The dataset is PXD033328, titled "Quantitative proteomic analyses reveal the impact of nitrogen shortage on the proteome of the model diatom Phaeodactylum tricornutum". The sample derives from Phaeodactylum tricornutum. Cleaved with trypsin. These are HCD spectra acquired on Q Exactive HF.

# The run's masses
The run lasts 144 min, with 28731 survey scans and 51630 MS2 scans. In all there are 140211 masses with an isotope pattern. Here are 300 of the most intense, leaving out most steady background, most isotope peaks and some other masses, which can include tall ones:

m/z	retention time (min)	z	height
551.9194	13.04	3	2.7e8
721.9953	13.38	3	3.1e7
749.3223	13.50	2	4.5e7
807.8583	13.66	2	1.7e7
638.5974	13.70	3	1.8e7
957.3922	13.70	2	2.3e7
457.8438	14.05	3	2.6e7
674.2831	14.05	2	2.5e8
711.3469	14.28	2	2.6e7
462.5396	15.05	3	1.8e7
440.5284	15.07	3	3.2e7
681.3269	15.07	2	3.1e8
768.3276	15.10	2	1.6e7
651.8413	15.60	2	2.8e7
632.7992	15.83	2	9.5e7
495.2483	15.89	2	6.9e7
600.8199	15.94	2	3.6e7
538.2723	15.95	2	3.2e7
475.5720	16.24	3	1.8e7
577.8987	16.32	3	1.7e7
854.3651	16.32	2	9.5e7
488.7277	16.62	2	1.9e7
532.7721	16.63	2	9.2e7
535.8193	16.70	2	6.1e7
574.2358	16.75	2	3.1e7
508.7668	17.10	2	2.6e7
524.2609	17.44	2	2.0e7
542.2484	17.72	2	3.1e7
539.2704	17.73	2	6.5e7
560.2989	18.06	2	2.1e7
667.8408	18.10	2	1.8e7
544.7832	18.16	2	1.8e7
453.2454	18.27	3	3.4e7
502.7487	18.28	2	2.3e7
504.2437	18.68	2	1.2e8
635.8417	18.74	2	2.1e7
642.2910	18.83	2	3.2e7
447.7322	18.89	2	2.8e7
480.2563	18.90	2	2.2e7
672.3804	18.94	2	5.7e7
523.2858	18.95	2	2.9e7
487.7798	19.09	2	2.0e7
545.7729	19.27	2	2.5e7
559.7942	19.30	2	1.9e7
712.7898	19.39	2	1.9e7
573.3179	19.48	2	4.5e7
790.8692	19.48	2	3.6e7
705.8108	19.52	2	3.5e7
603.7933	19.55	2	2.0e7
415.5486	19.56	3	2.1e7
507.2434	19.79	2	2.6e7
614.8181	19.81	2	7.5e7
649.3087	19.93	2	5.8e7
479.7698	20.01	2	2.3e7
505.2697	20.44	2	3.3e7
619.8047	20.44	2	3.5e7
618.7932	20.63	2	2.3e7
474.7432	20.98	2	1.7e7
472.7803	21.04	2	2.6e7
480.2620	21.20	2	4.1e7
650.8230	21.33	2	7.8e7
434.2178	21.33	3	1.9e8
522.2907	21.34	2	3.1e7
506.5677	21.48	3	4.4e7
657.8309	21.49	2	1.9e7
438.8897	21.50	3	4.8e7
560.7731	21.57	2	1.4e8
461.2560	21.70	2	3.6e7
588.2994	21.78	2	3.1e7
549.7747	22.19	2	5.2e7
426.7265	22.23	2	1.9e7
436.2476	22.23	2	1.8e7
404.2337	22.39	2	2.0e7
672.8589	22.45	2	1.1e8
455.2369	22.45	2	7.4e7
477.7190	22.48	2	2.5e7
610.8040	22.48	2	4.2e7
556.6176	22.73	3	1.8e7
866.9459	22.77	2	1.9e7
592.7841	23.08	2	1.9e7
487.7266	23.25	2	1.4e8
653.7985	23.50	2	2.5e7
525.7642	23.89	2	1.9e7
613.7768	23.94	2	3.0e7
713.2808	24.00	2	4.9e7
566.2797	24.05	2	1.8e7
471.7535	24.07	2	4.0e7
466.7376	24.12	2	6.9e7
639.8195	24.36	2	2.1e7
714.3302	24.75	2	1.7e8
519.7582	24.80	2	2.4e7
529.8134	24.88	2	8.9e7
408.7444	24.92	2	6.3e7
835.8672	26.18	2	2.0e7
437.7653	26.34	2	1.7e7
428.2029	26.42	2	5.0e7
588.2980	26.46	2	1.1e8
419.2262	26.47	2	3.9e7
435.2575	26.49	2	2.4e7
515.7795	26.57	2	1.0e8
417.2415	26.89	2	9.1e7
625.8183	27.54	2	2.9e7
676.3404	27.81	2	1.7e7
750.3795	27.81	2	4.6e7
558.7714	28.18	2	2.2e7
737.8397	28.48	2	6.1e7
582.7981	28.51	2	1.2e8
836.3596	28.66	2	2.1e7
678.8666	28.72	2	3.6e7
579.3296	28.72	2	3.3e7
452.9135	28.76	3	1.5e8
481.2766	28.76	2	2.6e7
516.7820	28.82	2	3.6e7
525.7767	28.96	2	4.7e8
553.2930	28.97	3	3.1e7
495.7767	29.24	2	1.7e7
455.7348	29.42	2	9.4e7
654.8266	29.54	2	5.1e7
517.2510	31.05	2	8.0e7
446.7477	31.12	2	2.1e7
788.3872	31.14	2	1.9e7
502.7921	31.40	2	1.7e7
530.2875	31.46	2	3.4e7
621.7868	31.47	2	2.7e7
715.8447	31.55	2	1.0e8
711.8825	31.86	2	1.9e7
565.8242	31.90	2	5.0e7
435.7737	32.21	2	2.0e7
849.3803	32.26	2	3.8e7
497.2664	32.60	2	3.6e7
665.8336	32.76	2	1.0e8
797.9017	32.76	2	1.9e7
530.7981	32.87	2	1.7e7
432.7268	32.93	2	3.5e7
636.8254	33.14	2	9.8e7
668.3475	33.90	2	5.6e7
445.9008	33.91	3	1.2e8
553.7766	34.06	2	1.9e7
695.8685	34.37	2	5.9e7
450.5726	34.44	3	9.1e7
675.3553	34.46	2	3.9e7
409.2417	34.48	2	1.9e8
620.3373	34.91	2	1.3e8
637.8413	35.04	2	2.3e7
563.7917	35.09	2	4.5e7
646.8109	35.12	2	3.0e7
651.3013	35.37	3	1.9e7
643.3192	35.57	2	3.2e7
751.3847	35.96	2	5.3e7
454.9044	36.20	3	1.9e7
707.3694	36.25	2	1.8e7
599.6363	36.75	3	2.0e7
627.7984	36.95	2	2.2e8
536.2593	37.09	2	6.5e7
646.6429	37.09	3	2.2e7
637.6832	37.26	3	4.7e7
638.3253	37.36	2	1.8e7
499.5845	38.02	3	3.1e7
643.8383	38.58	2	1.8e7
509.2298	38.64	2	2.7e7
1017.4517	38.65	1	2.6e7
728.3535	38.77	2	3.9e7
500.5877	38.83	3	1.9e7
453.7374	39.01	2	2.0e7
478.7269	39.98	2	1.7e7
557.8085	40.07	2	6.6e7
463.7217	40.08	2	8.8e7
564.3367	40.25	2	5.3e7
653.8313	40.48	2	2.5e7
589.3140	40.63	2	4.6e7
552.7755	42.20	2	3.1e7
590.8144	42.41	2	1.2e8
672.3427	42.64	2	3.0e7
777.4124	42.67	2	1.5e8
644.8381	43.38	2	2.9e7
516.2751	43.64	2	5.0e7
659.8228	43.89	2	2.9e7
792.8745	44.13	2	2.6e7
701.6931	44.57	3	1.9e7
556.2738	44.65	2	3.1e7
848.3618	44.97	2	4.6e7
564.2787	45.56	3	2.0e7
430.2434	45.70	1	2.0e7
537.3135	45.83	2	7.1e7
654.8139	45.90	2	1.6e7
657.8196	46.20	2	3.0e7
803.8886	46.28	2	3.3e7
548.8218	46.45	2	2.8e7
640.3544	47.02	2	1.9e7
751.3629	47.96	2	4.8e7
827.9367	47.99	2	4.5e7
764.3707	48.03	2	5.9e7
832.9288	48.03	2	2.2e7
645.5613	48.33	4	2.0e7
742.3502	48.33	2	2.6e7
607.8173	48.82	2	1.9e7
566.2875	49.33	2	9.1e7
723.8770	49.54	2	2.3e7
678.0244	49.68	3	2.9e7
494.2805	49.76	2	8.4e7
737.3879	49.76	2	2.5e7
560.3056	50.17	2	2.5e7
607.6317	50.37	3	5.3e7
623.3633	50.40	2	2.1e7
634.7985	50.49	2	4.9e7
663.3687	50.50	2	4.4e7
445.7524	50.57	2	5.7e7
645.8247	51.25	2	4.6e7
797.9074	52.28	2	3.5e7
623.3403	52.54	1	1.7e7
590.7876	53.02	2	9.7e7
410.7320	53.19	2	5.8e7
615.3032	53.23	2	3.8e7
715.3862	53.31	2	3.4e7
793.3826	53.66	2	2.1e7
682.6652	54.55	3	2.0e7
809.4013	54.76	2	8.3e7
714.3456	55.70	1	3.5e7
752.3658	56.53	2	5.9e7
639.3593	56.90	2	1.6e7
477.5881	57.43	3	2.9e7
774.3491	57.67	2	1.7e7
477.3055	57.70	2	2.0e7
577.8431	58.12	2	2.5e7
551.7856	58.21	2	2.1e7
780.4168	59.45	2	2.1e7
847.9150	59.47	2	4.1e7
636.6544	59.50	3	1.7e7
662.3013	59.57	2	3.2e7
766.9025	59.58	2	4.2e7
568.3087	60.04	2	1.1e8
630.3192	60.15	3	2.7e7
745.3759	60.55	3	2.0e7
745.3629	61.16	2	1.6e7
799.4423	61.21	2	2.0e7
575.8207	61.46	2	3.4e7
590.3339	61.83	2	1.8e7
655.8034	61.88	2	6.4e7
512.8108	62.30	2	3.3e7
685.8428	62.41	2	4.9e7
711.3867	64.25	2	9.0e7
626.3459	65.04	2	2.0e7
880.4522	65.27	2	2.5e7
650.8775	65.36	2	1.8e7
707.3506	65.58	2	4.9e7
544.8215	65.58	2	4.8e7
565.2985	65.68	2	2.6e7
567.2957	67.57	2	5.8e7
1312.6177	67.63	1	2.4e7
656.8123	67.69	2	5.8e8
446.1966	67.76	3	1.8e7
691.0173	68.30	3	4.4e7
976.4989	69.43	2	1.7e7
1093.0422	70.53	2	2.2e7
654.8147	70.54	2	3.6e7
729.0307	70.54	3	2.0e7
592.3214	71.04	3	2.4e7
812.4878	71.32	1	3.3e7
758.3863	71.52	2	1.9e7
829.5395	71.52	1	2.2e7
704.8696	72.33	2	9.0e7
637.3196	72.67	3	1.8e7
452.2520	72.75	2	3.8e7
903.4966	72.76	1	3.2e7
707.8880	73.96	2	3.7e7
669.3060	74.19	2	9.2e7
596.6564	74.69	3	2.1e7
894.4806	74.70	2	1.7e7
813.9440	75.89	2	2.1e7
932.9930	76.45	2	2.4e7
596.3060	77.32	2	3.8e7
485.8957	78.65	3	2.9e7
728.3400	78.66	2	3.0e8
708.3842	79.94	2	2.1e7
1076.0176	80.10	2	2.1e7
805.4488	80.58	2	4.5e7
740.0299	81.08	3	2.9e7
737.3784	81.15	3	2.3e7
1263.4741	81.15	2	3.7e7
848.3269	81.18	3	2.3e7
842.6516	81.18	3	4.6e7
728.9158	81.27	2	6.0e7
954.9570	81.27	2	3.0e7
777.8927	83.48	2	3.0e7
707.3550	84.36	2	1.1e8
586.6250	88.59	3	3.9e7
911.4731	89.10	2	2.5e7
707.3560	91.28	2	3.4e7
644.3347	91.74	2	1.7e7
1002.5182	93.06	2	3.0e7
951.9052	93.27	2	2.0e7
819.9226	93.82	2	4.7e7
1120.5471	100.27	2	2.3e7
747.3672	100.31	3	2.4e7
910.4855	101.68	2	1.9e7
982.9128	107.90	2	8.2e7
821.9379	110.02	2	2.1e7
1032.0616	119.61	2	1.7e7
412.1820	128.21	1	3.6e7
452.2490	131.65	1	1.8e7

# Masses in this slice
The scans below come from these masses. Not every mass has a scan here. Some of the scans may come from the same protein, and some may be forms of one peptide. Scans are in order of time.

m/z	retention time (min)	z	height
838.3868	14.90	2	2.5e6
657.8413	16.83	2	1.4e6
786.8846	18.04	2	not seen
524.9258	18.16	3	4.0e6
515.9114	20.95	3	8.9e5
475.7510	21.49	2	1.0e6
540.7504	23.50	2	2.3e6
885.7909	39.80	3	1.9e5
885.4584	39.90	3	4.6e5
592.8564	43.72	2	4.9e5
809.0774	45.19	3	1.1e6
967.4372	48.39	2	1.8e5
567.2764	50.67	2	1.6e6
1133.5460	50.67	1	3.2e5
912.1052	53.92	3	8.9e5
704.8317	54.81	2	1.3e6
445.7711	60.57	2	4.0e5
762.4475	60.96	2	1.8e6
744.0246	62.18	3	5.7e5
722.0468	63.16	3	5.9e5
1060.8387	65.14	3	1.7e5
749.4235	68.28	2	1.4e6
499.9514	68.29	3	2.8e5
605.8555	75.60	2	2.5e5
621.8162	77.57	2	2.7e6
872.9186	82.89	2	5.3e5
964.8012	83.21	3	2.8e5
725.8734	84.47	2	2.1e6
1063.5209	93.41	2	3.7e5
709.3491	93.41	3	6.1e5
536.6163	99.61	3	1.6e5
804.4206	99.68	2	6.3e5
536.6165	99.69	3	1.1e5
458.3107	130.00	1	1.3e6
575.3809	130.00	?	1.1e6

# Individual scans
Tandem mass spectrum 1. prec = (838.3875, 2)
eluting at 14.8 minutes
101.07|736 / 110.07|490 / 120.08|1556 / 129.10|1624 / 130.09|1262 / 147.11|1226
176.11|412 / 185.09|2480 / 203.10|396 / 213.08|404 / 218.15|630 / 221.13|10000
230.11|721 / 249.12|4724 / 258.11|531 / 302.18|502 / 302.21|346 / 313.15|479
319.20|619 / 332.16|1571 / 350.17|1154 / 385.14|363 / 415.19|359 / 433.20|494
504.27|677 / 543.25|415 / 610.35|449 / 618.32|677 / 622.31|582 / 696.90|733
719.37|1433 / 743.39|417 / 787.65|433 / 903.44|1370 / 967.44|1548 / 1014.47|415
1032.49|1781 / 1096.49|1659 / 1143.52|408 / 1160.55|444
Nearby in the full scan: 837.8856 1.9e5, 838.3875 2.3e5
Suggested sequence: TFTTQETM[Oxidation]TNANTAK via the M+1 peak
Confidence: very high, 99%
Alternatives: nothing close
Peak identities:
101.07 imm. Q
120.08 imm. F
129.10 y1-H2O+
130.09 y1-NH3+
147.11 y1+
185.09 internal TT-H2O
203.10 internal TT
218.15 y2+
221.13 a2+
230.11 internal TQ
249.12 b2+
258.11 internal QE
319.20 y3+
332.16 b3-H2O+
350.17 b3+
433.20 b4-H2O+
504.27 y5+
618.32 y6+
719.37 y7+
903.44 y9-CH4SO+
967.44 y9+
1032.49 y10-CH4SO+
1096.49 y10+
1160.55 y11-CH4SO+

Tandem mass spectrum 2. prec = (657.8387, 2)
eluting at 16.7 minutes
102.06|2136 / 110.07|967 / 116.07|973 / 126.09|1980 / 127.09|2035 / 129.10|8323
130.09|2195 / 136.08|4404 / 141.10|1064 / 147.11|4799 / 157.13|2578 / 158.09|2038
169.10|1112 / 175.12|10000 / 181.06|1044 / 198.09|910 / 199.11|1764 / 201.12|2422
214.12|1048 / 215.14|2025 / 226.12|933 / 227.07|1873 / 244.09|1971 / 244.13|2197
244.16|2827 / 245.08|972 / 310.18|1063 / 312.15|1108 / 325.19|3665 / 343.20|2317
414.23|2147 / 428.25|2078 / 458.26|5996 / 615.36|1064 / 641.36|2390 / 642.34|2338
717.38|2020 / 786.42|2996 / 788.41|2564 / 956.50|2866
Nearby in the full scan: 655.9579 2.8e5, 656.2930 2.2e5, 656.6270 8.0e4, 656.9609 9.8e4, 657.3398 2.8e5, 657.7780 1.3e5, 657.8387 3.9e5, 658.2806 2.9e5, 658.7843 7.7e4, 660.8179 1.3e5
Suggested sequence: SGVNPAAGTTPVDK via the M+1 peak
Confidence: high, 90%
Alternatives: nothing close
Peak identities:
129.10 y1-H2O+
130.09 y1-NH3+
147.11 y1+
226.12 b3-H2O+
244.13 b3+
312.15 internal PVD
343.20 y3-H2O+
458.26 y4+
642.34 y6-H2O+
717.38 y7+
788.41 y8+
956.50 y10+

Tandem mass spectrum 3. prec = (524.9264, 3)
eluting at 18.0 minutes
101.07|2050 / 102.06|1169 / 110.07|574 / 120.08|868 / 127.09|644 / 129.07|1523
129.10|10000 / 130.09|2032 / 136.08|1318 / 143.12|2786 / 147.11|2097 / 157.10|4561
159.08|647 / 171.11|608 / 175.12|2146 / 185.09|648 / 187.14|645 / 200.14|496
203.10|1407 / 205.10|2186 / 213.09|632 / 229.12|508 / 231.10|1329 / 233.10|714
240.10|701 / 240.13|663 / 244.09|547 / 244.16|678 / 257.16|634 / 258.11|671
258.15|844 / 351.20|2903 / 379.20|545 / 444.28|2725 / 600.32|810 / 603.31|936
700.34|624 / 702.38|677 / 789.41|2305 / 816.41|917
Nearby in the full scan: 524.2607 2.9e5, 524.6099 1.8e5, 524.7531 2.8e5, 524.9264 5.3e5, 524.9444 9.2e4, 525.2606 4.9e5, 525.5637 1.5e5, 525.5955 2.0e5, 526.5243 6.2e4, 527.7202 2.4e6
Suggested sequence: GVQDAEDRLNEAQK
Confidence: low, 60%
Alternatives: something unlisted (low, 40%)
Peak identities:
101.07 imm. Q
102.06 imm. E
129.10 a2+
130.09 y1-NH3+
147.11 y1+
157.10 b2+
257.16 a3+
258.15 y2-NH3+
700.34 y12-NH3++
702.38 y6+

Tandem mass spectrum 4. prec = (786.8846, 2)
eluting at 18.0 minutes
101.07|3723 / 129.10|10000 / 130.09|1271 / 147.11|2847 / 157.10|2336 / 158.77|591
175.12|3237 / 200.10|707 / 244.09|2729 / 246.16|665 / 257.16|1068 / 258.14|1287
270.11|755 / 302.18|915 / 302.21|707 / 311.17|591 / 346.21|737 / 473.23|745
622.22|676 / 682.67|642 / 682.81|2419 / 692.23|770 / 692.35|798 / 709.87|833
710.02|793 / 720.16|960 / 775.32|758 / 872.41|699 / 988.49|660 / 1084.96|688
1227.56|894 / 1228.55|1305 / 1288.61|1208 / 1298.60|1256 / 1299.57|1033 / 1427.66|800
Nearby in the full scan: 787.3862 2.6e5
Suggested sequence: GVQDAEDRLNEAQK
Confidence: high, 90%
Alternatives: nothing close
Peak identities:
101.07 imm. Q
129.10 a2+
130.09 y1-NH3+
147.11 y1+
157.10 b2+
200.10 internal AQ
244.09 internal QD
257.16 a3+
258.14 y2-NH3+
346.21 y3+
1227.56 b11+
1288.61 y11+
1298.60 b12+

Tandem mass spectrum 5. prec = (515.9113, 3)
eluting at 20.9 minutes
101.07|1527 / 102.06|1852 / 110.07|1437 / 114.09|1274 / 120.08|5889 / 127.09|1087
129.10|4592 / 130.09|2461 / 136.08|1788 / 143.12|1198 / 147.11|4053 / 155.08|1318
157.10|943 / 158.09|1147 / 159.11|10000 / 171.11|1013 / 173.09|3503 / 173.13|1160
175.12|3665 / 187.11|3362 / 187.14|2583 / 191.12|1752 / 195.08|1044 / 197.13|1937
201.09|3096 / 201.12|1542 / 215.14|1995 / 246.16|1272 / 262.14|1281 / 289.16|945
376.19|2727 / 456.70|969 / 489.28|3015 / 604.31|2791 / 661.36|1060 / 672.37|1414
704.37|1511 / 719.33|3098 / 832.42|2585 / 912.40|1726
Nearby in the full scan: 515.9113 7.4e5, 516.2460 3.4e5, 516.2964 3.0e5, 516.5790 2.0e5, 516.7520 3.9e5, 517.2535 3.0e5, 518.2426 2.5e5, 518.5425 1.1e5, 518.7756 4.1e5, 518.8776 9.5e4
Suggested sequence: SVAFGTAPHDDDSVK
Confidence: low, 60%
Alternatives: something unlisted (low, 40%)
Peak identities:
110.07 imm. H
120.08 imm. F
129.10 y1-H2O+
130.09 y1-NH3+
147.11 y1+
159.11 a2+
187.11 b2+
456.70 y8++
912.40 y8+
Likely co-fragmented peptide: AEIDDIGSGR (2+, m/z 516.75): y1+ 175.12, b2+ 201.09, y4+ 376.19, y5+ 489.28, y6+ 604.31, y7+ 719.33, y8+ 832.42

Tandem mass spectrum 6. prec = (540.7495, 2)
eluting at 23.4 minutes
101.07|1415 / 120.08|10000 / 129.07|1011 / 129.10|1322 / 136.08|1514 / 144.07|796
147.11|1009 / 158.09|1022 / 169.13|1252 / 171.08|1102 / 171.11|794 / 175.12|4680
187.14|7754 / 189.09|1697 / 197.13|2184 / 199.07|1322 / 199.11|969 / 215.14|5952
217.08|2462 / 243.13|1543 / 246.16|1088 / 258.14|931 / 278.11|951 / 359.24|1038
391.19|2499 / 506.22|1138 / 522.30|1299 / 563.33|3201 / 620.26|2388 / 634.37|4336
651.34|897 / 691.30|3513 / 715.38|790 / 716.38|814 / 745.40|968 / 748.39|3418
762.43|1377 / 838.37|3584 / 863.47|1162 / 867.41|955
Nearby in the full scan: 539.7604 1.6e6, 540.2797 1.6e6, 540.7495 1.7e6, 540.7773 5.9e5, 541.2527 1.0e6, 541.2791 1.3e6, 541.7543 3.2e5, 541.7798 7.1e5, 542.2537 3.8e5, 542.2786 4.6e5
Suggested sequence: ELFANDSER
Confidence: very high, 99%
Alternatives: nothing close
Peak identities:
120.08 imm. F
158.09 y1-NH3+
175.12 y1+
189.09 internal SE-CO
199.07 internal SE-H2O
215.14 a2+
217.08 internal SE
243.13 b2+
391.19 y3+
506.22 y4+
620.26 y5+
691.30 y6+
838.37 y7+

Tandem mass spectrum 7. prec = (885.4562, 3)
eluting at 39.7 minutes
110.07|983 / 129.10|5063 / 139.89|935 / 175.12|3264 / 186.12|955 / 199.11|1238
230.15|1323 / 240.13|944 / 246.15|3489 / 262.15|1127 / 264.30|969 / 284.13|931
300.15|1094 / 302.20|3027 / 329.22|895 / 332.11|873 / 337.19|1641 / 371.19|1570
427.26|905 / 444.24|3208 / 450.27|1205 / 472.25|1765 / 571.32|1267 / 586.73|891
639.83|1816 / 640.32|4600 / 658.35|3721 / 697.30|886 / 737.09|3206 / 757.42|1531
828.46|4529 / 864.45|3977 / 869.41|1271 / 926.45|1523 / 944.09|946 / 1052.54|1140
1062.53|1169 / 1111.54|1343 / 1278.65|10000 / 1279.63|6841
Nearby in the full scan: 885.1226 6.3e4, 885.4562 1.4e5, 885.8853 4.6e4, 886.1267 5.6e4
Suggested sequence: TKVDPEGQAPPAAIPESHAVSVPEAR via the M+1 peak
Confidence: very high, 99%
Alternatives: nothing close
Peak identities:
110.07 imm. H
175.12 y1+
230.15 b2+
240.13 internal PAA
246.15 y2+
329.22 b3+
337.19 internal APPA
444.24 b4+
450.27 internal PPAAI
472.25 y4+
571.32 y5+
639.83 y12++
658.35 y6+
757.42 y7+
828.46 y8+
864.45 y17++
926.45 b9+
1052.54 y10+
1278.65 y12+

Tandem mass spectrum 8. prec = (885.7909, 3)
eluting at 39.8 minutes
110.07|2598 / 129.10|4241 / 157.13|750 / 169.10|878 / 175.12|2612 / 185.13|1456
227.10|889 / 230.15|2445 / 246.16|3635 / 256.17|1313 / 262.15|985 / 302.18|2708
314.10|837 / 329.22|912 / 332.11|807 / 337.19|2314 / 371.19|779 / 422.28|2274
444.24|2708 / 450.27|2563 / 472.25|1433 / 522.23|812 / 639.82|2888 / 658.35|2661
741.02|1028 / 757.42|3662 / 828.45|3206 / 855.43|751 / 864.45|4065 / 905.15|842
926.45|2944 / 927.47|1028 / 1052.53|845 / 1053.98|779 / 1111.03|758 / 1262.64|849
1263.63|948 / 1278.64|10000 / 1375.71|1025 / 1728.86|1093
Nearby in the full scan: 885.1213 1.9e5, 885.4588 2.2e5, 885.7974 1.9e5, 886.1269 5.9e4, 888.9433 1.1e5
Suggested sequence: TKVDPEGQAPPAAIPESHAVSVPEAR via the M+2 peak
Confidence: very high, 99%
Alternatives: nothing close
Peak identities:
110.07 imm. H
157.13 internal AI-CO
169.10 internal AP
175.12 y1+
185.13 internal AI
227.10 internal PE
230.15 b2+
246.16 y2+
256.17 internal AAI
262.15 b5-H2O++
329.22 b3+
337.19 internal APPA
444.24 b4+
450.27 internal PPAAI
472.25 y4+
522.23 internal PESHA
639.82 y12++
658.35 y6+
757.42 y7+
828.45 y8+
855.43 b8+
864.45 y17++
926.45 b9+
1052.53 y10+
1262.64 b13+
1278.64 y12+
1375.71 b14+

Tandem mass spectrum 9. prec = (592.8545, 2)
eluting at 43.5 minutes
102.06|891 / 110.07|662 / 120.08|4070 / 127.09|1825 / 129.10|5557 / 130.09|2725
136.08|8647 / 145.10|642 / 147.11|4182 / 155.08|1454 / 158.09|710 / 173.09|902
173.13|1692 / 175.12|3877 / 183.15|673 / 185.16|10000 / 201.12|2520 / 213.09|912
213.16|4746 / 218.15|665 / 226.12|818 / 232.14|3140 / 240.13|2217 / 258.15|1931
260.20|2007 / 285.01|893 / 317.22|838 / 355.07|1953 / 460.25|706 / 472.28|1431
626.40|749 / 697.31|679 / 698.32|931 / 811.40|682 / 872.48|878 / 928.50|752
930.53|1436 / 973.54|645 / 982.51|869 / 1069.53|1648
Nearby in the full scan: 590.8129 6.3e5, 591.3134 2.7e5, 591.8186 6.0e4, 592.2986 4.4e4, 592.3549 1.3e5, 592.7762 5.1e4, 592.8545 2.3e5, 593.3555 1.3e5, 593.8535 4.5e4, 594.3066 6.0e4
Suggested sequence: [Acetyl]-VLSGVKVIDGR
Confidence: low, 55%
Alternatives: VLVENVNVAVK via the M+1 peak (very low, 5%); something unlisted (low, 40%)
Different peptides fit this precursor.
Peak identities, assuming the first:
158.09 y1-NH3+
175.12 y1+
232.14 y2+
460.25 y4+
930.53 y9+

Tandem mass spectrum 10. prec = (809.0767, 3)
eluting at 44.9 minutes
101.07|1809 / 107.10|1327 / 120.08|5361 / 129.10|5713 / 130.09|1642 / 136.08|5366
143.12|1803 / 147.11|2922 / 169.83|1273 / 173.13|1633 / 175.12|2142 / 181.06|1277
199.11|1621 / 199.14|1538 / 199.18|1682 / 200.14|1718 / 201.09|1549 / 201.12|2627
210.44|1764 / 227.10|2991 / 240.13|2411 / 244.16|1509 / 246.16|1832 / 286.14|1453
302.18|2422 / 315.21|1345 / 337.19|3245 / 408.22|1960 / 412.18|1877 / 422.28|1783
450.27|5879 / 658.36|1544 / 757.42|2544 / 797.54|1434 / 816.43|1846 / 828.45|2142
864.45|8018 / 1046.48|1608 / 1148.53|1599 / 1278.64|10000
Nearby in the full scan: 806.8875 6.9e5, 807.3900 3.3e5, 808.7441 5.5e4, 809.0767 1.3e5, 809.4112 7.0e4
Suggested sequence: VDPEGQAPPAAIPESHAVSVPEAR via the M+1 peak
Confidence: high, 90%
Alternatives: nothing close
Peak identities:
101.07 imm. Q
175.12 y1+
240.13 internal PAA
246.16 y2+
337.19 internal APPA
412.18 internal PEGQ
450.27 internal PPAAI
658.36 y6+
757.42 y7+
828.45 y8+
864.45 y17++
1278.64 y12+

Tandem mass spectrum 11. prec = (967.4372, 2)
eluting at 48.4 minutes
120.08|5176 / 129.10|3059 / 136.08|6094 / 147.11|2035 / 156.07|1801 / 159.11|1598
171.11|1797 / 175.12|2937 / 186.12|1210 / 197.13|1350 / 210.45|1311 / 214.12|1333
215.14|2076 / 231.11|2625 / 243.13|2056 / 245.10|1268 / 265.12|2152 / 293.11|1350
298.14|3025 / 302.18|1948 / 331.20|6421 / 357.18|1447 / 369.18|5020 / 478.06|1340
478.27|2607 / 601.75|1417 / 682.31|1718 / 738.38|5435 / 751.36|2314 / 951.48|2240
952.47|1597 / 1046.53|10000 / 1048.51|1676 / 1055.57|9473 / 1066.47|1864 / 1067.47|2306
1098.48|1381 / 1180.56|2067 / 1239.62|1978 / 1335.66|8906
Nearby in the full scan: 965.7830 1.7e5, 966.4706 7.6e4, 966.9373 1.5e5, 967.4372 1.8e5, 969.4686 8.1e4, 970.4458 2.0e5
Suggested sequence: YEGQSSGTVC[Carbamidomethyl]LGTDFPSK via the M+1 peak
Confidence: moderate, 80%
Alternatives: something unlisted (very low, 20%)
Peak identities:
120.08 imm. F
129.10 y1-H2O+
136.08 imm. Y
147.11 y1+
265.12 a2+
293.11 b2+
331.20 y3+
478.27 y4+
751.36 y7+

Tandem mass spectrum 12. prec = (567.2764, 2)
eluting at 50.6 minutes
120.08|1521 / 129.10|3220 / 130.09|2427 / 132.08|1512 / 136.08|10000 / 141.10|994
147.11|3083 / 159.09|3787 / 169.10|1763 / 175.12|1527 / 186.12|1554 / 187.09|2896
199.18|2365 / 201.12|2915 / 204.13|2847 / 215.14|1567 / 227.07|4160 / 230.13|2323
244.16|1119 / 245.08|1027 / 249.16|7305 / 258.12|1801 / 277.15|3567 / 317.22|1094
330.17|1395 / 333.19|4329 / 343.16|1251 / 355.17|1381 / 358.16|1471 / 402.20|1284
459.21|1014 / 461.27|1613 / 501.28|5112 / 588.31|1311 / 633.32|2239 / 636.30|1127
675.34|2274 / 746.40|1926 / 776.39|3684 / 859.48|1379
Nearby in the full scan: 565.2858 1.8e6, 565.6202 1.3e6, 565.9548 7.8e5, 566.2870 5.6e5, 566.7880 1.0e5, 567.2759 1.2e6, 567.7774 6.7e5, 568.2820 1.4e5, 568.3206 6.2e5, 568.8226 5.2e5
Suggested sequence: [Acetyl]-SDLTSSPAWK
Confidence: very high, 99%
Alternatives: nothing close
Peak identities:
129.10 y1-H2O+
130.09 y1-NH3+
147.11 y1+
159.09 imm. W
227.07 b2-H2O+
245.08 b2+
330.17 a3+
333.19 y2+
343.16 internal SSPA
355.17 internal PAW
358.16 b3+
459.21 b4+
501.28 y4+
588.31 y5+
675.34 y6+
776.39 y7+

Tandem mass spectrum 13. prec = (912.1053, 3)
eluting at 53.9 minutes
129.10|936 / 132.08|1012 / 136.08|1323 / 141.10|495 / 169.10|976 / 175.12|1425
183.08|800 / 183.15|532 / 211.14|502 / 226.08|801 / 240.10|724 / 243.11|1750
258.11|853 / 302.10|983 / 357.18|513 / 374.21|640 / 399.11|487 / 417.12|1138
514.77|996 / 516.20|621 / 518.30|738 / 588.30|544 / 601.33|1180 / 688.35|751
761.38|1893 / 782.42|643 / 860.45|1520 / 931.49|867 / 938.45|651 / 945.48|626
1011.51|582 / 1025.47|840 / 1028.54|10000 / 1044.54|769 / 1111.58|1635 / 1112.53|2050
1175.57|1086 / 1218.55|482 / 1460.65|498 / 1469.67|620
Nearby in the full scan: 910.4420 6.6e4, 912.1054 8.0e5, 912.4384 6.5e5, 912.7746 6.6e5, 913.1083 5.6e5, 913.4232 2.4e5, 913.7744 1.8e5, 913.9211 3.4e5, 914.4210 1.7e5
Suggested sequence: NQSNKPIYVDGEDVM[Oxidation]PAVNETLER
Confidence: very high, 99%
Alternatives: nothing close
Peak identities:
136.08 imm. Y
141.10 internal PA-CO
169.10 internal PA
175.12 y1+
183.15 internal PI-CO
211.14 internal PI
226.08 b2-NH3+
243.11 b2+
302.10 internal DGE
374.21 internal PIY
417.12 internal DGED
514.77 y9++
518.30 y4+
588.30 y10++
761.38 y6+
782.42 b7+
860.45 y7+
931.49 y8+
945.48 b8+
1011.51 y9-NH3+
1028.54 y9+
1044.54 b9+
1111.58 y10-CH4SO+
1175.57 y10+
1460.65 b13+

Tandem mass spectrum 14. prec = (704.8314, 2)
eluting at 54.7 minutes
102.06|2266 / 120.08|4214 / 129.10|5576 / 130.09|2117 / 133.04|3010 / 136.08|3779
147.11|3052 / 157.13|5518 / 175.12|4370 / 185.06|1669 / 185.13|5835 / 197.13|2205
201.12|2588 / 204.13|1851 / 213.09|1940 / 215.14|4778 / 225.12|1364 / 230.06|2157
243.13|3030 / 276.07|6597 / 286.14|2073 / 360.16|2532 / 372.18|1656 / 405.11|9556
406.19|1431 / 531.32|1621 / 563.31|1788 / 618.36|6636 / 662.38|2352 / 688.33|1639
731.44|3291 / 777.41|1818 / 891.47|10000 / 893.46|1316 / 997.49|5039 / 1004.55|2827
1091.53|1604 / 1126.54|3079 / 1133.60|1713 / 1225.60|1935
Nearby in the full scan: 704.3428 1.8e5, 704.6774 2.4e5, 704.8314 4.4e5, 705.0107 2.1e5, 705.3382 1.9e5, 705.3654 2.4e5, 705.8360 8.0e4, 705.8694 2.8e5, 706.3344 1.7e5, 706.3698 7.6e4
Suggested sequence: C[Carbamidomethyl]DEIC[Carbamidomethyl]ISGSLVR
Confidence: very high, 99%
Alternatives: nothing close
Peak identities:
102.06 imm. E
133.04 a1+
175.12 y1+
276.07 b2+
405.11 b3+
531.32 y5+
618.36 y6+
731.44 y7+
891.47 y8+
1004.55 y9+
1133.60 y10+
Likely co-fragmented peptide: AIVEGYDVTSLSR (2+, m/z 705.37): b2+ 185.13, y5+ 563.31, y6+ 662.38, y7+ 777.41, y9+ 997.49, y10+ 1126.54

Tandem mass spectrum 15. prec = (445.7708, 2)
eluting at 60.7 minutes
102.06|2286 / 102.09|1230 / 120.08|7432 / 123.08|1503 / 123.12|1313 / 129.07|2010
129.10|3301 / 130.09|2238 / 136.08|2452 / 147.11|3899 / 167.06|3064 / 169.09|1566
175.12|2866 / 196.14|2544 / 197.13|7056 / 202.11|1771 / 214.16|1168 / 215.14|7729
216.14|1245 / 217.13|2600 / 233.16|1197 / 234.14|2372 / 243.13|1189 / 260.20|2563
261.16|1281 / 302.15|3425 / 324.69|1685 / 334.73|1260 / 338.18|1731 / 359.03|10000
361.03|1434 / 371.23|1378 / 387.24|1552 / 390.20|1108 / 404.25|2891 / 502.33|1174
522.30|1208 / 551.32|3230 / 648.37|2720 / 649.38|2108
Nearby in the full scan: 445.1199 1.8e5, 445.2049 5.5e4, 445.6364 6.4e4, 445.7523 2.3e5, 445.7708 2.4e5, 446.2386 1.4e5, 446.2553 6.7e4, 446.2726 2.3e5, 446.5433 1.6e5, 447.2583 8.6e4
Suggested sequence: QIFLEIK
Confidence: high, 95%
Alternatives: nothing close
Peak identities:
102.06 imm. E
120.08 imm. F
129.10 y1-H2O+
130.09 y1-NH3+
147.11 y1+
214.16 a2+
260.20 y2+
371.23 y3-H2O+
390.20 internal FLE
502.33 y4+
649.38 y5+

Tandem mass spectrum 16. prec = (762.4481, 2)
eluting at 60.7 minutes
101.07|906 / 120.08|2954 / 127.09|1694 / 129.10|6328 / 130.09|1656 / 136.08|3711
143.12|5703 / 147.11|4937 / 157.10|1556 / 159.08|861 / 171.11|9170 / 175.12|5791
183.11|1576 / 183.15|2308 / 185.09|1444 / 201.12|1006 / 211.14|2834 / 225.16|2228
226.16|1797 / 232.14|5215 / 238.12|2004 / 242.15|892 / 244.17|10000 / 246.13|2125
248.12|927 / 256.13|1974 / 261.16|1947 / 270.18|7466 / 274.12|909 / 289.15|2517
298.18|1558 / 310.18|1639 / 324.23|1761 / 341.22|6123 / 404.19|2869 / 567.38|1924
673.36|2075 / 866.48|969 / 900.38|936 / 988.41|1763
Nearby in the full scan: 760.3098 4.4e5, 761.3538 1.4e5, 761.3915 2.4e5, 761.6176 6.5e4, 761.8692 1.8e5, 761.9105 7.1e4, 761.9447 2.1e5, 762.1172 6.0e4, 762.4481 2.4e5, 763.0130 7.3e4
Suggested sequence: AVVAVTDATQPLIPK via the M+1 peak
Confidence: high, 85%
Alternatives: something unlisted (very low, 15%)
Peak identities:
101.07 imm. Q
129.10 y1-H2O+
130.09 y1-NH3+
143.12 a2+
147.11 y1+
171.11 b2+
183.11 internal VT-H2O
183.15 internal PL-CO
201.12 internal VT
211.14 internal PL
226.16 y2-H2O+
244.17 y2+
270.18 b3+
324.23 internal PLI
341.22 b4+
567.38 y5+

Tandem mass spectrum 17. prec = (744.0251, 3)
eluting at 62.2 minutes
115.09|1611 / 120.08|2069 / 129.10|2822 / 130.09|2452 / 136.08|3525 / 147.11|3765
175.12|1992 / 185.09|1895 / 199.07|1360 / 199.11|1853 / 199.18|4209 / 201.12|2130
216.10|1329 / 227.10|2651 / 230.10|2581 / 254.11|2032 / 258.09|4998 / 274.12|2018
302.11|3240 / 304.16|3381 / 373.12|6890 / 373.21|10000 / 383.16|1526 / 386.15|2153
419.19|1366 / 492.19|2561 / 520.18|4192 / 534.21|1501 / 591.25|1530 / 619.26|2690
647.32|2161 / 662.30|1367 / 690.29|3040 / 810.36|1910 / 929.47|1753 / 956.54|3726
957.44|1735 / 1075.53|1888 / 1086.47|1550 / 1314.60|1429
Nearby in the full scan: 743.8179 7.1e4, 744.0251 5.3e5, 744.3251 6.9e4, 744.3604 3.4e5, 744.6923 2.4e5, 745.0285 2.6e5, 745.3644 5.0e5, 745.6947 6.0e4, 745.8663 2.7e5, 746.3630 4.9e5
Suggested sequence: IIPC[Carbamidomethyl]DFVAPC[Carbamidomethyl]QSQNNLPEK
Confidence: low, 60%
Alternatives: something unlisted (low, 40%)
Peak identities:
120.08 imm. F
129.10 y1-H2O+
130.09 y1-NH3+
147.11 y1+
199.18 a2+
373.12 internal PC[Carbamidomethyl]D
373.21 y3+
520.18 internal PC[Carbamidomethyl]DF
619.26 internal PC[Carbamidomethyl]DFV
690.29 internal PC[Carbamidomethyl]DFVA
929.47 y8+
1314.60 y11+

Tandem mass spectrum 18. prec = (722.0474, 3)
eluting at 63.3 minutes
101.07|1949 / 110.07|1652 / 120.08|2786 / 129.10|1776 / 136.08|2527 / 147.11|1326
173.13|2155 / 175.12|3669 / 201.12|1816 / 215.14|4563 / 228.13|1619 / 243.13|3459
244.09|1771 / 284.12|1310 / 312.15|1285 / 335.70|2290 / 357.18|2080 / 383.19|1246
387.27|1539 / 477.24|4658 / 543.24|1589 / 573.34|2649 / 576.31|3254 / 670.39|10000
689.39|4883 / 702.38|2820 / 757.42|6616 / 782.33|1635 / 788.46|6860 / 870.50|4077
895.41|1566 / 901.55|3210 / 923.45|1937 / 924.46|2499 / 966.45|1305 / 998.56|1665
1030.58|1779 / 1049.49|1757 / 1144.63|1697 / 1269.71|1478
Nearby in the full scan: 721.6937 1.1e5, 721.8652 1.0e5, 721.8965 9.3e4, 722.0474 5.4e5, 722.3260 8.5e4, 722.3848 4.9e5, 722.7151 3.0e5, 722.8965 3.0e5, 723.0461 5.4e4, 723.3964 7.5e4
Suggested sequence: IEGEESHIATVQLSPGEVLR
Confidence: very high, 99%
Alternatives: nothing close
Peak identities:
101.07 imm. Q
110.07 imm. H
173.13 internal TV-CO
175.12 y1+
201.12 internal TV
215.14 a2+
228.13 internal VQ
243.13 b2+
284.12 internal PGE
335.70 y6++
383.19 internal PGEV
387.27 y3+
573.34 y5+
670.39 y6+
757.42 y7+
782.33 b7+
870.50 y8+
895.41 b8+
966.45 b9+
998.56 y9+
1049.49 b10-H2O+
1269.71 y12+
Likely co-fragmented peptide: ADINEIVLVGGSTR (2+, m/z 722.39): y5+ 477.24, b5+ 543.24, y6+ 576.31, y7+ 689.39, y8+ 788.46, y9+ 901.55, y11+ 1144.63

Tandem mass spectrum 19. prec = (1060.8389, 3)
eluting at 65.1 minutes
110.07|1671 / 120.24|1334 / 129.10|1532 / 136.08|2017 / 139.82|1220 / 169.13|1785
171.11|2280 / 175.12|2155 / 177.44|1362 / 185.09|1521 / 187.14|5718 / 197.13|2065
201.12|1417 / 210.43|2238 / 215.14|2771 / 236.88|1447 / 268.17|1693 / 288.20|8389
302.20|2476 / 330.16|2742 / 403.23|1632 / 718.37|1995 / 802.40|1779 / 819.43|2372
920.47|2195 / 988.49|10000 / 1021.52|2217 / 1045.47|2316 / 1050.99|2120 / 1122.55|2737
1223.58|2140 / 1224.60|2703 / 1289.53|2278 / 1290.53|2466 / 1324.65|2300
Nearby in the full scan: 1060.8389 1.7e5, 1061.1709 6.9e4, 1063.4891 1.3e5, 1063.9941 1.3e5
Suggested sequence: DEPNNDPHADALPVAPTTTTTTTTSLDDLR via the M+1 peak
Confidence: high, 85%
Alternatives: something unlisted (very low, 15%)
Peak identities:
110.07 imm. H
175.12 y1+
288.20 y2+
403.23 y3+
718.37 y6+
802.40 y7-NH3+
819.43 y7+
920.47 y8+
1021.52 y9+
1122.55 y10+
1289.53 b12+
1290.53 b12+ iso1
1324.65 y12+

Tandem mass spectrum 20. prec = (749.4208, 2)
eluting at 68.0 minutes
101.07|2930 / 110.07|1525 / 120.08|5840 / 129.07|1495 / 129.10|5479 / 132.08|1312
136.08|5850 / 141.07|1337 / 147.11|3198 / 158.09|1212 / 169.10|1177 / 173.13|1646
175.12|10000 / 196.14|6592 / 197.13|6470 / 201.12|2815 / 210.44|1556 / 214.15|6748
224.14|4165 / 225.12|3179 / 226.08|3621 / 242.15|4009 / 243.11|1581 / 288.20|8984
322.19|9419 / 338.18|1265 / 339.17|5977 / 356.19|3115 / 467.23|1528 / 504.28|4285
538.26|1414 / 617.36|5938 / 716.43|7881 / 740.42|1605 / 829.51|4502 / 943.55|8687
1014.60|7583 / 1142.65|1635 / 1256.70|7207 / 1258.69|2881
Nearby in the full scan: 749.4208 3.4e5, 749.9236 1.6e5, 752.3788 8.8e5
Suggested sequence: QLNQANLVISEIR
Confidence: very high, 99%
Alternatives: nothing close
Peak identities:
101.07 a1+
158.09 y1-NH3+
173.13 internal IS-CO
175.12 y1+
201.12 internal IS
214.15 a2+
224.14 b2-H2O+
225.12 b2-NH3+
242.15 b2+
243.11 internal NQ
288.20 y2+
338.18 b3-H2O+
339.17 b3-NH3+
356.19 b3+
467.23 b4-NH3+
504.28 y4+
538.26 b5-NH3+
617.36 y5+
716.43 y6+
740.42 precursor-H2O++
829.51 y7+
943.55 y8+
1014.60 y9+
1142.65 y10+
1256.70 y11+

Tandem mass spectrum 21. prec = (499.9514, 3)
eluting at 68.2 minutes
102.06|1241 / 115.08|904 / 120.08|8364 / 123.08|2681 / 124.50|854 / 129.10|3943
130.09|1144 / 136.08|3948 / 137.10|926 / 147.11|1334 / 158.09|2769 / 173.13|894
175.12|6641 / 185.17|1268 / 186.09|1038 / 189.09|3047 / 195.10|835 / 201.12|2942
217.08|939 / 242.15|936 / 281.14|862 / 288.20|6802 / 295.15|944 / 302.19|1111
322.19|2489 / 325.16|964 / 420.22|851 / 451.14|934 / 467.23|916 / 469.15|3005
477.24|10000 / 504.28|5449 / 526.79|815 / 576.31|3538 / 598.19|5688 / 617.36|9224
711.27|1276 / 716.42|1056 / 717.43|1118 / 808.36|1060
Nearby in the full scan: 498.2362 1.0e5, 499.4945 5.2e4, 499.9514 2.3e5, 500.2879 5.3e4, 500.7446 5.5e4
The same neutral mass as scan 20, in a different charge state and at about the same time. Recurring here: scan 20's b2+, y1+, y2+, y4+, y5+ and y6+.
Suggested sequence: QLNQANLVISEIR
Confidence: very high, 99%
Alternatives: nothing close
Peak identities:
102.06 imm. E
158.09 y1-NH3+
175.12 y1+
242.15 b2+
288.20 y2+
467.23 b4-NH3+
504.28 y4+
617.36 y5+
716.42 y6+

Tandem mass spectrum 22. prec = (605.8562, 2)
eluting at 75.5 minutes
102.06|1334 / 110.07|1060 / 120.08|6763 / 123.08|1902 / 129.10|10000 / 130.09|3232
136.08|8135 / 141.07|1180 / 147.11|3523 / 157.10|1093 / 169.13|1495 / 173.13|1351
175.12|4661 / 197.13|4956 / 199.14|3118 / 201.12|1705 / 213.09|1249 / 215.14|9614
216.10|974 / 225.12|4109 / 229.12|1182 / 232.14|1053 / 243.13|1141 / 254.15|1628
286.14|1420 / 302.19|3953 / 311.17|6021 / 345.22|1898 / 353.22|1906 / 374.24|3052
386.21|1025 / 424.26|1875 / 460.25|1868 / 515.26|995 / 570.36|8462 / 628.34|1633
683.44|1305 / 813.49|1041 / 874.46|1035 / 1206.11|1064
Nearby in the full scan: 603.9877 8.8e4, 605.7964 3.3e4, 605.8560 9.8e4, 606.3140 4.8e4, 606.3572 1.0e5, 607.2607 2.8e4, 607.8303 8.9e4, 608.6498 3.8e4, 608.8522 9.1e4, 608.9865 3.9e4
Suggested sequence: ELGVELPVNIK
Confidence: very high, 99%
Alternatives: nothing close
Peak identities:
102.06 a1+
129.10 y1-H2O+
130.09 y1-NH3+
147.11 y1+
215.14 a2+
225.12 b2-H2O+
243.13 b2+
286.14 internal GVE
311.17 internal PVN
374.24 y3+
424.26 internal LPVN
570.36 y5+
683.44 y6+

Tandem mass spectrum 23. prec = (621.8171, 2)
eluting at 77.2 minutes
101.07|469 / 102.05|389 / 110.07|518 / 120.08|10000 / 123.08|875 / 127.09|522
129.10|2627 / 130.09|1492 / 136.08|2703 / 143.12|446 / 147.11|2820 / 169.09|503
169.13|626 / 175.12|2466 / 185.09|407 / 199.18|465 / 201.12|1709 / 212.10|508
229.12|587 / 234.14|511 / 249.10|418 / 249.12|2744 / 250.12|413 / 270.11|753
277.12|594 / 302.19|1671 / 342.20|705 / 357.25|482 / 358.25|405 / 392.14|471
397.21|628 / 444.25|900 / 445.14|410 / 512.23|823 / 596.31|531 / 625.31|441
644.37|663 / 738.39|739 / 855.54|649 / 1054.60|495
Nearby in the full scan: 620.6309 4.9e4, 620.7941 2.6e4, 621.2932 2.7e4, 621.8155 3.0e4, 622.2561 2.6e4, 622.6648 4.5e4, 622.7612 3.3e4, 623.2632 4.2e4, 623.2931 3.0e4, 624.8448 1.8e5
Suggested sequence: FEDILLDYSK
Confidence: very high, 99%
Alternatives: nothing close
Peak identities:
102.05 imm. E
120.08 imm. F
129.10 y1-H2O+
130.09 y1-NH3+
136.08 imm. Y
147.11 y1+
201.12 internal DI-CO
229.12 internal DI
234.14 y2+
249.12 a2+
277.12 b2+
342.20 internal DIL
392.14 b3+
397.21 y3+
512.23 y4+
625.31 y5+
738.39 y6+

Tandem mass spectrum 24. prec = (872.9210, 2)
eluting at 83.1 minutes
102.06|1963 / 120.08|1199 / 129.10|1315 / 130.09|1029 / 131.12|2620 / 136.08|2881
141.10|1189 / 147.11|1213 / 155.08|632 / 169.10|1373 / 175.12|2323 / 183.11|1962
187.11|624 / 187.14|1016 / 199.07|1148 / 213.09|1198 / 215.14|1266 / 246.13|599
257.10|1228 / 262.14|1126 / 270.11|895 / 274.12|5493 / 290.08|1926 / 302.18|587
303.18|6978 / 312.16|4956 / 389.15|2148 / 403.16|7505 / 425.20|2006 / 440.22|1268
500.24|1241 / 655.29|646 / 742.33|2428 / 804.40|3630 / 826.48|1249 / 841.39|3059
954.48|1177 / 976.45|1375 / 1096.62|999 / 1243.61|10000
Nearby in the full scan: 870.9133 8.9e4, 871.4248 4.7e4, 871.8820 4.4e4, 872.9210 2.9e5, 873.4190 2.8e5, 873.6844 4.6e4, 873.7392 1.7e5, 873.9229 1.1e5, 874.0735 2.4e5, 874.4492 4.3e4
Suggested sequence: LC[Carbamidomethyl]EVPGLGDWVTDQR
Confidence: very high, 99%
Alternatives: nothing close
Peak identities:
102.06 imm. E
155.08 internal PG
175.12 y1+
246.13 a2+
274.12 b2+
290.08 internal C[Carbamidomethyl]E
303.18 y2+
389.15 internal C[Carbamidomethyl]EV
403.16 b3+
440.22 internal PGLGD
804.40 y6+
976.45 y8+
1243.61 y11+

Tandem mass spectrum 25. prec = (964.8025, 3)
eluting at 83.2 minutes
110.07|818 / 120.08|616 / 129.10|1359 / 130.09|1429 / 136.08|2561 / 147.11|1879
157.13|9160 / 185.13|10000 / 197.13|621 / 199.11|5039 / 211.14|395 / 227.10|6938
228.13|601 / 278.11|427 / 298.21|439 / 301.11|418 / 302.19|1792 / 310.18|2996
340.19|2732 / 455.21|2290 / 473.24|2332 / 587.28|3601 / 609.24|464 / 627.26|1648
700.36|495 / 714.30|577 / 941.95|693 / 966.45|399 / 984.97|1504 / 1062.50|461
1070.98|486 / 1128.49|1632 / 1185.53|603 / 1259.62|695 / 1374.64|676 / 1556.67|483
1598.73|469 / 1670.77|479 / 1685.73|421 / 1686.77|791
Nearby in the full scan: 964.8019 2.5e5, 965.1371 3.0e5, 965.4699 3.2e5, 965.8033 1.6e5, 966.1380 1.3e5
Suggested sequence: AILPELDGDSPVSSHDSSTNGLINYYK
Confidence: very high, 99%
Alternatives: nothing close
Peak identities:
110.07 imm. H
129.10 y1-H2O+
130.09 y1-NH3+
136.08 imm. Y
147.11 y1+
157.13 a2+
185.13 b2+
197.13 internal PV
199.11 internal PE-CO
211.14 internal LP
227.10 internal PE
228.13 internal IN
278.11 internal NY
298.21 b3+
310.18 y2+
340.19 internal LPE
455.21 internal PELD
473.24 y3+
587.28 y4+
627.26 internal PELDGD
700.36 y5+
984.97 y18++
1062.50 y20-NH3++
1070.98 y20++
1128.49 y21++
1259.62 y11+
1374.64 y12+
1598.73 y14+

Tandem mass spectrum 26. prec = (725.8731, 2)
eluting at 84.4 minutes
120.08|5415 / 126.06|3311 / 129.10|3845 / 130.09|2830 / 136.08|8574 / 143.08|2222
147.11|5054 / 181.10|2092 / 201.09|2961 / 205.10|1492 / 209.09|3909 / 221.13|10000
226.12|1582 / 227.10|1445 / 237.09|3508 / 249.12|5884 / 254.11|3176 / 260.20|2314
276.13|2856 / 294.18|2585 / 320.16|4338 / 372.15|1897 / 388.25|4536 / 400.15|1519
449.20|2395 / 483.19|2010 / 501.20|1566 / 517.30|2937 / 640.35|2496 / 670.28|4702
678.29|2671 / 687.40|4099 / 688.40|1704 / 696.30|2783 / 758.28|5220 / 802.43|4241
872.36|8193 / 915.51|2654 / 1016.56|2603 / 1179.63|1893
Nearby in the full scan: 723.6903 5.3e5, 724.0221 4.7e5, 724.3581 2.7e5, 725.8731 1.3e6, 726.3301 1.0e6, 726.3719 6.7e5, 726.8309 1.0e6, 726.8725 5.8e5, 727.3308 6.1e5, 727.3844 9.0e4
Suggested sequence: no confident match

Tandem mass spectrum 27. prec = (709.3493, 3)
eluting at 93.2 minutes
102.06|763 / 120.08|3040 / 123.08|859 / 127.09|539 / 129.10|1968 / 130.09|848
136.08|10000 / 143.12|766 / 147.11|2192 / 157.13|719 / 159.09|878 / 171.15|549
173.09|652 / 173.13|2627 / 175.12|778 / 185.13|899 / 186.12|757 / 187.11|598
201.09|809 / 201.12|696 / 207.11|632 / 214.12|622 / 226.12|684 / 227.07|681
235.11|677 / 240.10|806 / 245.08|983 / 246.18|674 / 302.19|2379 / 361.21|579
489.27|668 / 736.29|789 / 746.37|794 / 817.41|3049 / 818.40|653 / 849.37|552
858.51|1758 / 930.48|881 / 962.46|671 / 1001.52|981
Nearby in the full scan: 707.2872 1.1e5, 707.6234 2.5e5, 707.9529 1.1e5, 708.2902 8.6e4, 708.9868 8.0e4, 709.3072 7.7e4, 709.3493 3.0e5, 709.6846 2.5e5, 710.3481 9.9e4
Suggested sequence: VADSTM[Oxidation]DLLYALAEQQDVK
Confidence: very high, 99%
Alternatives: nothing close
Peak identities:
102.06 imm. E
129.10 y1-H2O+
130.09 y1-NH3+
136.08 imm. Y
143.12 a2+
147.11 y1+
157.13 internal AL-CO
173.09 internal AE-CO
185.13 internal AL
201.09 internal AE
207.11 internal YA-CO
235.11 internal YA
246.18 y2+
361.21 y3+
489.27 y4+
736.29 b7+
746.37 y6+
817.41 y7+
818.40 y14-NH3++
849.37 b8+
930.48 y8+
962.46 b9+
1001.52 y9+

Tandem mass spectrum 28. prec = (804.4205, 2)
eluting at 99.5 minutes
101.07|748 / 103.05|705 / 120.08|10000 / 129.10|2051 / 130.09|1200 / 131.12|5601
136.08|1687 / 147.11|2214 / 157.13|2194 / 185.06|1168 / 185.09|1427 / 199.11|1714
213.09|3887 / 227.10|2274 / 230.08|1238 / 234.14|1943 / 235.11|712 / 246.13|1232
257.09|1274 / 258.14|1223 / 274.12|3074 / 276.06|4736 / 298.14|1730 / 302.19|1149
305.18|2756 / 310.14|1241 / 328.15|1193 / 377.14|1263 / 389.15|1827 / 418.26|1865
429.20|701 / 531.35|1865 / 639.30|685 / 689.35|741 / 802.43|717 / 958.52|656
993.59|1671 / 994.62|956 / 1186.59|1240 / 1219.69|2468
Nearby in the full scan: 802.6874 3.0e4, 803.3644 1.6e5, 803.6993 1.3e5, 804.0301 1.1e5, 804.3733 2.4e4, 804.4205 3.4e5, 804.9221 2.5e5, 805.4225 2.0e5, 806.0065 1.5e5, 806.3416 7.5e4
Suggested sequence: LC[Carbamidomethyl]DPETTLFLIASK
Confidence: very high, 99%
Alternatives: nothing close
Peak identities:
120.08 imm. F
129.10 y1-H2O+
130.09 y1-NH3+
147.11 y1+
185.09 internal DP-CO
199.11 internal PE-CO
213.09 internal DP
227.10 internal PE
234.14 y2+
246.13 a2+
274.12 b2+
276.06 internal C[Carbamidomethyl]D
305.18 y3+
310.14 internal PET-H2O
328.15 internal PET
389.15 b3+
418.26 y4+
429.20 internal PETT
531.35 y5+
689.35 internal PETTLF
993.59 y9+
1219.69 y11+

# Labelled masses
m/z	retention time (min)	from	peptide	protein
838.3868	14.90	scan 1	TFTTQETM[Oxidation]TNANTAK via the M+1 peak	GPI
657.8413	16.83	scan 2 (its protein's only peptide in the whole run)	SGVNPAAGTTPVDK via the M+1 peak	Uncharacterized protein (A0A8J9X6Z6) (rests on one peptide)
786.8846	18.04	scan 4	GVQDAEDRLNEAQK	atpF
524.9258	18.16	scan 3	GVQDAEDRLNEAQK (uncertain)	atpF, if the peptide is right
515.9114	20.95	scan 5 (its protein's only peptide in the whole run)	SVAFGTAPHDDDSVK (uncertain)	Uncharacterized protein (A0A8J9X6Z6), if the peptide is right (rests on one peptide)
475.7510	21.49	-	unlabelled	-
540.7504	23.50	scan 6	ELFANDSER	GPI
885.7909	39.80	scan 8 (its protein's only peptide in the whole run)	TKVDPEGQAPPAAIPESHAVSVPEAR via the M+2 peak	Helicase-associated domain-containing protein (A0A8J9X6K0) (rests on one peptide)
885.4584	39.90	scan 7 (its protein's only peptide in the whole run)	TKVDPEGQAPPAAIPESHAVSVPEAR via the M+1 peak	Helicase-associated domain-containing protein (A0A8J9X6K0) (rests on one peptide)
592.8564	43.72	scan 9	[Acetyl]-VLSGVKVIDGR (uncertain)	Uncharacterized protein (B7FSS8), if the peptide is right
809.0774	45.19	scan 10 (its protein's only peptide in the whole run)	VDPEGQAPPAAIPESHAVSVPEAR via the M+1 peak	Helicase-associated domain-containing protein (A0A8J9X6K0) (rests on one peptide)
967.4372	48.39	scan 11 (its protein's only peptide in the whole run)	YEGQSSGTVC[Carbamidomethyl]LGTDFPSK via the M+1 peak (uncertain)	Uncharacterized protein (B7FNZ9), if the peptide is right (rests on one peptide)
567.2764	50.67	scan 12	[Acetyl]-SDLTSSPAWK	GPI
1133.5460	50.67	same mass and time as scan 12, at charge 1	[Acetyl]-SDLTSSPAWK	GPI
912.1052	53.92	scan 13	NQSNKPIYVDGEDVM[Oxidation]PAVNETLER	GPI
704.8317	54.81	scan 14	C[Carbamidomethyl]DEIC[Carbamidomethyl]ISGSLVR	Uncharacterized protein (B7FSS8)
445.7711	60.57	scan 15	QIFLEIK	atpF
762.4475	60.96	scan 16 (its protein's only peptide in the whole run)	AVVAVTDATQPLIPK via the M+1 peak	Helicase-associated domain-containing protein (A0A8J9X6K0) (rests on one peptide)
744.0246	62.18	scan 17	IIPC[Carbamidomethyl]DFVAPC[Carbamidomethyl]QSQNNLPEK (uncertain)	GPI, if the peptide is right
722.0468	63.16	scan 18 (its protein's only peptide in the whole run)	IEGEESHIATVQLSPGEVLR	Uncharacterized protein (B7FNZ9) (rests on one peptide)
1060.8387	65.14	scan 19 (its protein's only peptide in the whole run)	DEPNNDPHADALPVAPTTTTTTTTSLDDLR via the M+1 peak	Uncharacterized protein (A0A8J9X6Z6) (rests on one peptide)
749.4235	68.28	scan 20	QLNQANLVISEIR	atpF
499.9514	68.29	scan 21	QLNQANLVISEIR	atpF
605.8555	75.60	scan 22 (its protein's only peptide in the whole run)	ELGVELPVNIK	Peptidase M20 dimerisation domain-containing protein (B7FTE4) (rests on one peptide)
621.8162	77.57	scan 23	FEDILLDYSK	GPI
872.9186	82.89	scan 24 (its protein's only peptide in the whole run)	LC[Carbamidomethyl]EVPGLGDWVTDQR	Helicase-associated domain-containing protein (A0A8J9X6K0) (rests on one peptide)
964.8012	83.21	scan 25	AILPELDGDSPVSSHDSSTNGLINYYK	GPI
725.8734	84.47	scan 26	unlabelled	-
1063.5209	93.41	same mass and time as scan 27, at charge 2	VADSTM[Oxidation]DLLYALAEQQDVK	GPI
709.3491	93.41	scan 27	VADSTM[Oxidation]DLLYALAEQQDVK	GPI
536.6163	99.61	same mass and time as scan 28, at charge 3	LC[Carbamidomethyl]DPETTLFLIASK	GPI
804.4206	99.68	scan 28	LC[Carbamidomethyl]DPETTLFLIASK	GPI
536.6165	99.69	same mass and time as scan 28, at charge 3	LC[Carbamidomethyl]DPETTLFLIASK	GPI
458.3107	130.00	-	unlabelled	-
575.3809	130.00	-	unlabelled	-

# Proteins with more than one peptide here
- Scans 1, 6, 12, 13, 23, 25, 27 and 28: 8 peptides of Glucose-6-phosphate isomerase (GPI, A5XB29). These scans cover residues 2-11, 27-35, 43-52, 55-73, 100-123, 193-221 and 525-551 of its 554 residues. Scan 17 may belong here too.
- Scans 2 and 19: 2 peptides of Uncharacterized protein (PTTT1_LOCUS40116, A0A8J9X6Z6). These scans cover residues 166-195 and 450-463 of its 481 residues. Scan 5 may belong here too.
- Scans 4, 15, 20 and 21: 3 peptides of ATP synthase subunit b, chloroplastic (atpF, A0T0E9). These scans cover residues 60-73, 81-93 and 132-138 of its 179 residues. Scan 3 may belong here too.
- Scans 7, 8, 10, 16 and 24: 4 peptides of Helicase-associated domain-containing protein (PTTT1_LOCUS37929, A0A8J9X6K0). These scans cover residues 29-69 and 182-196 of its 349 residues.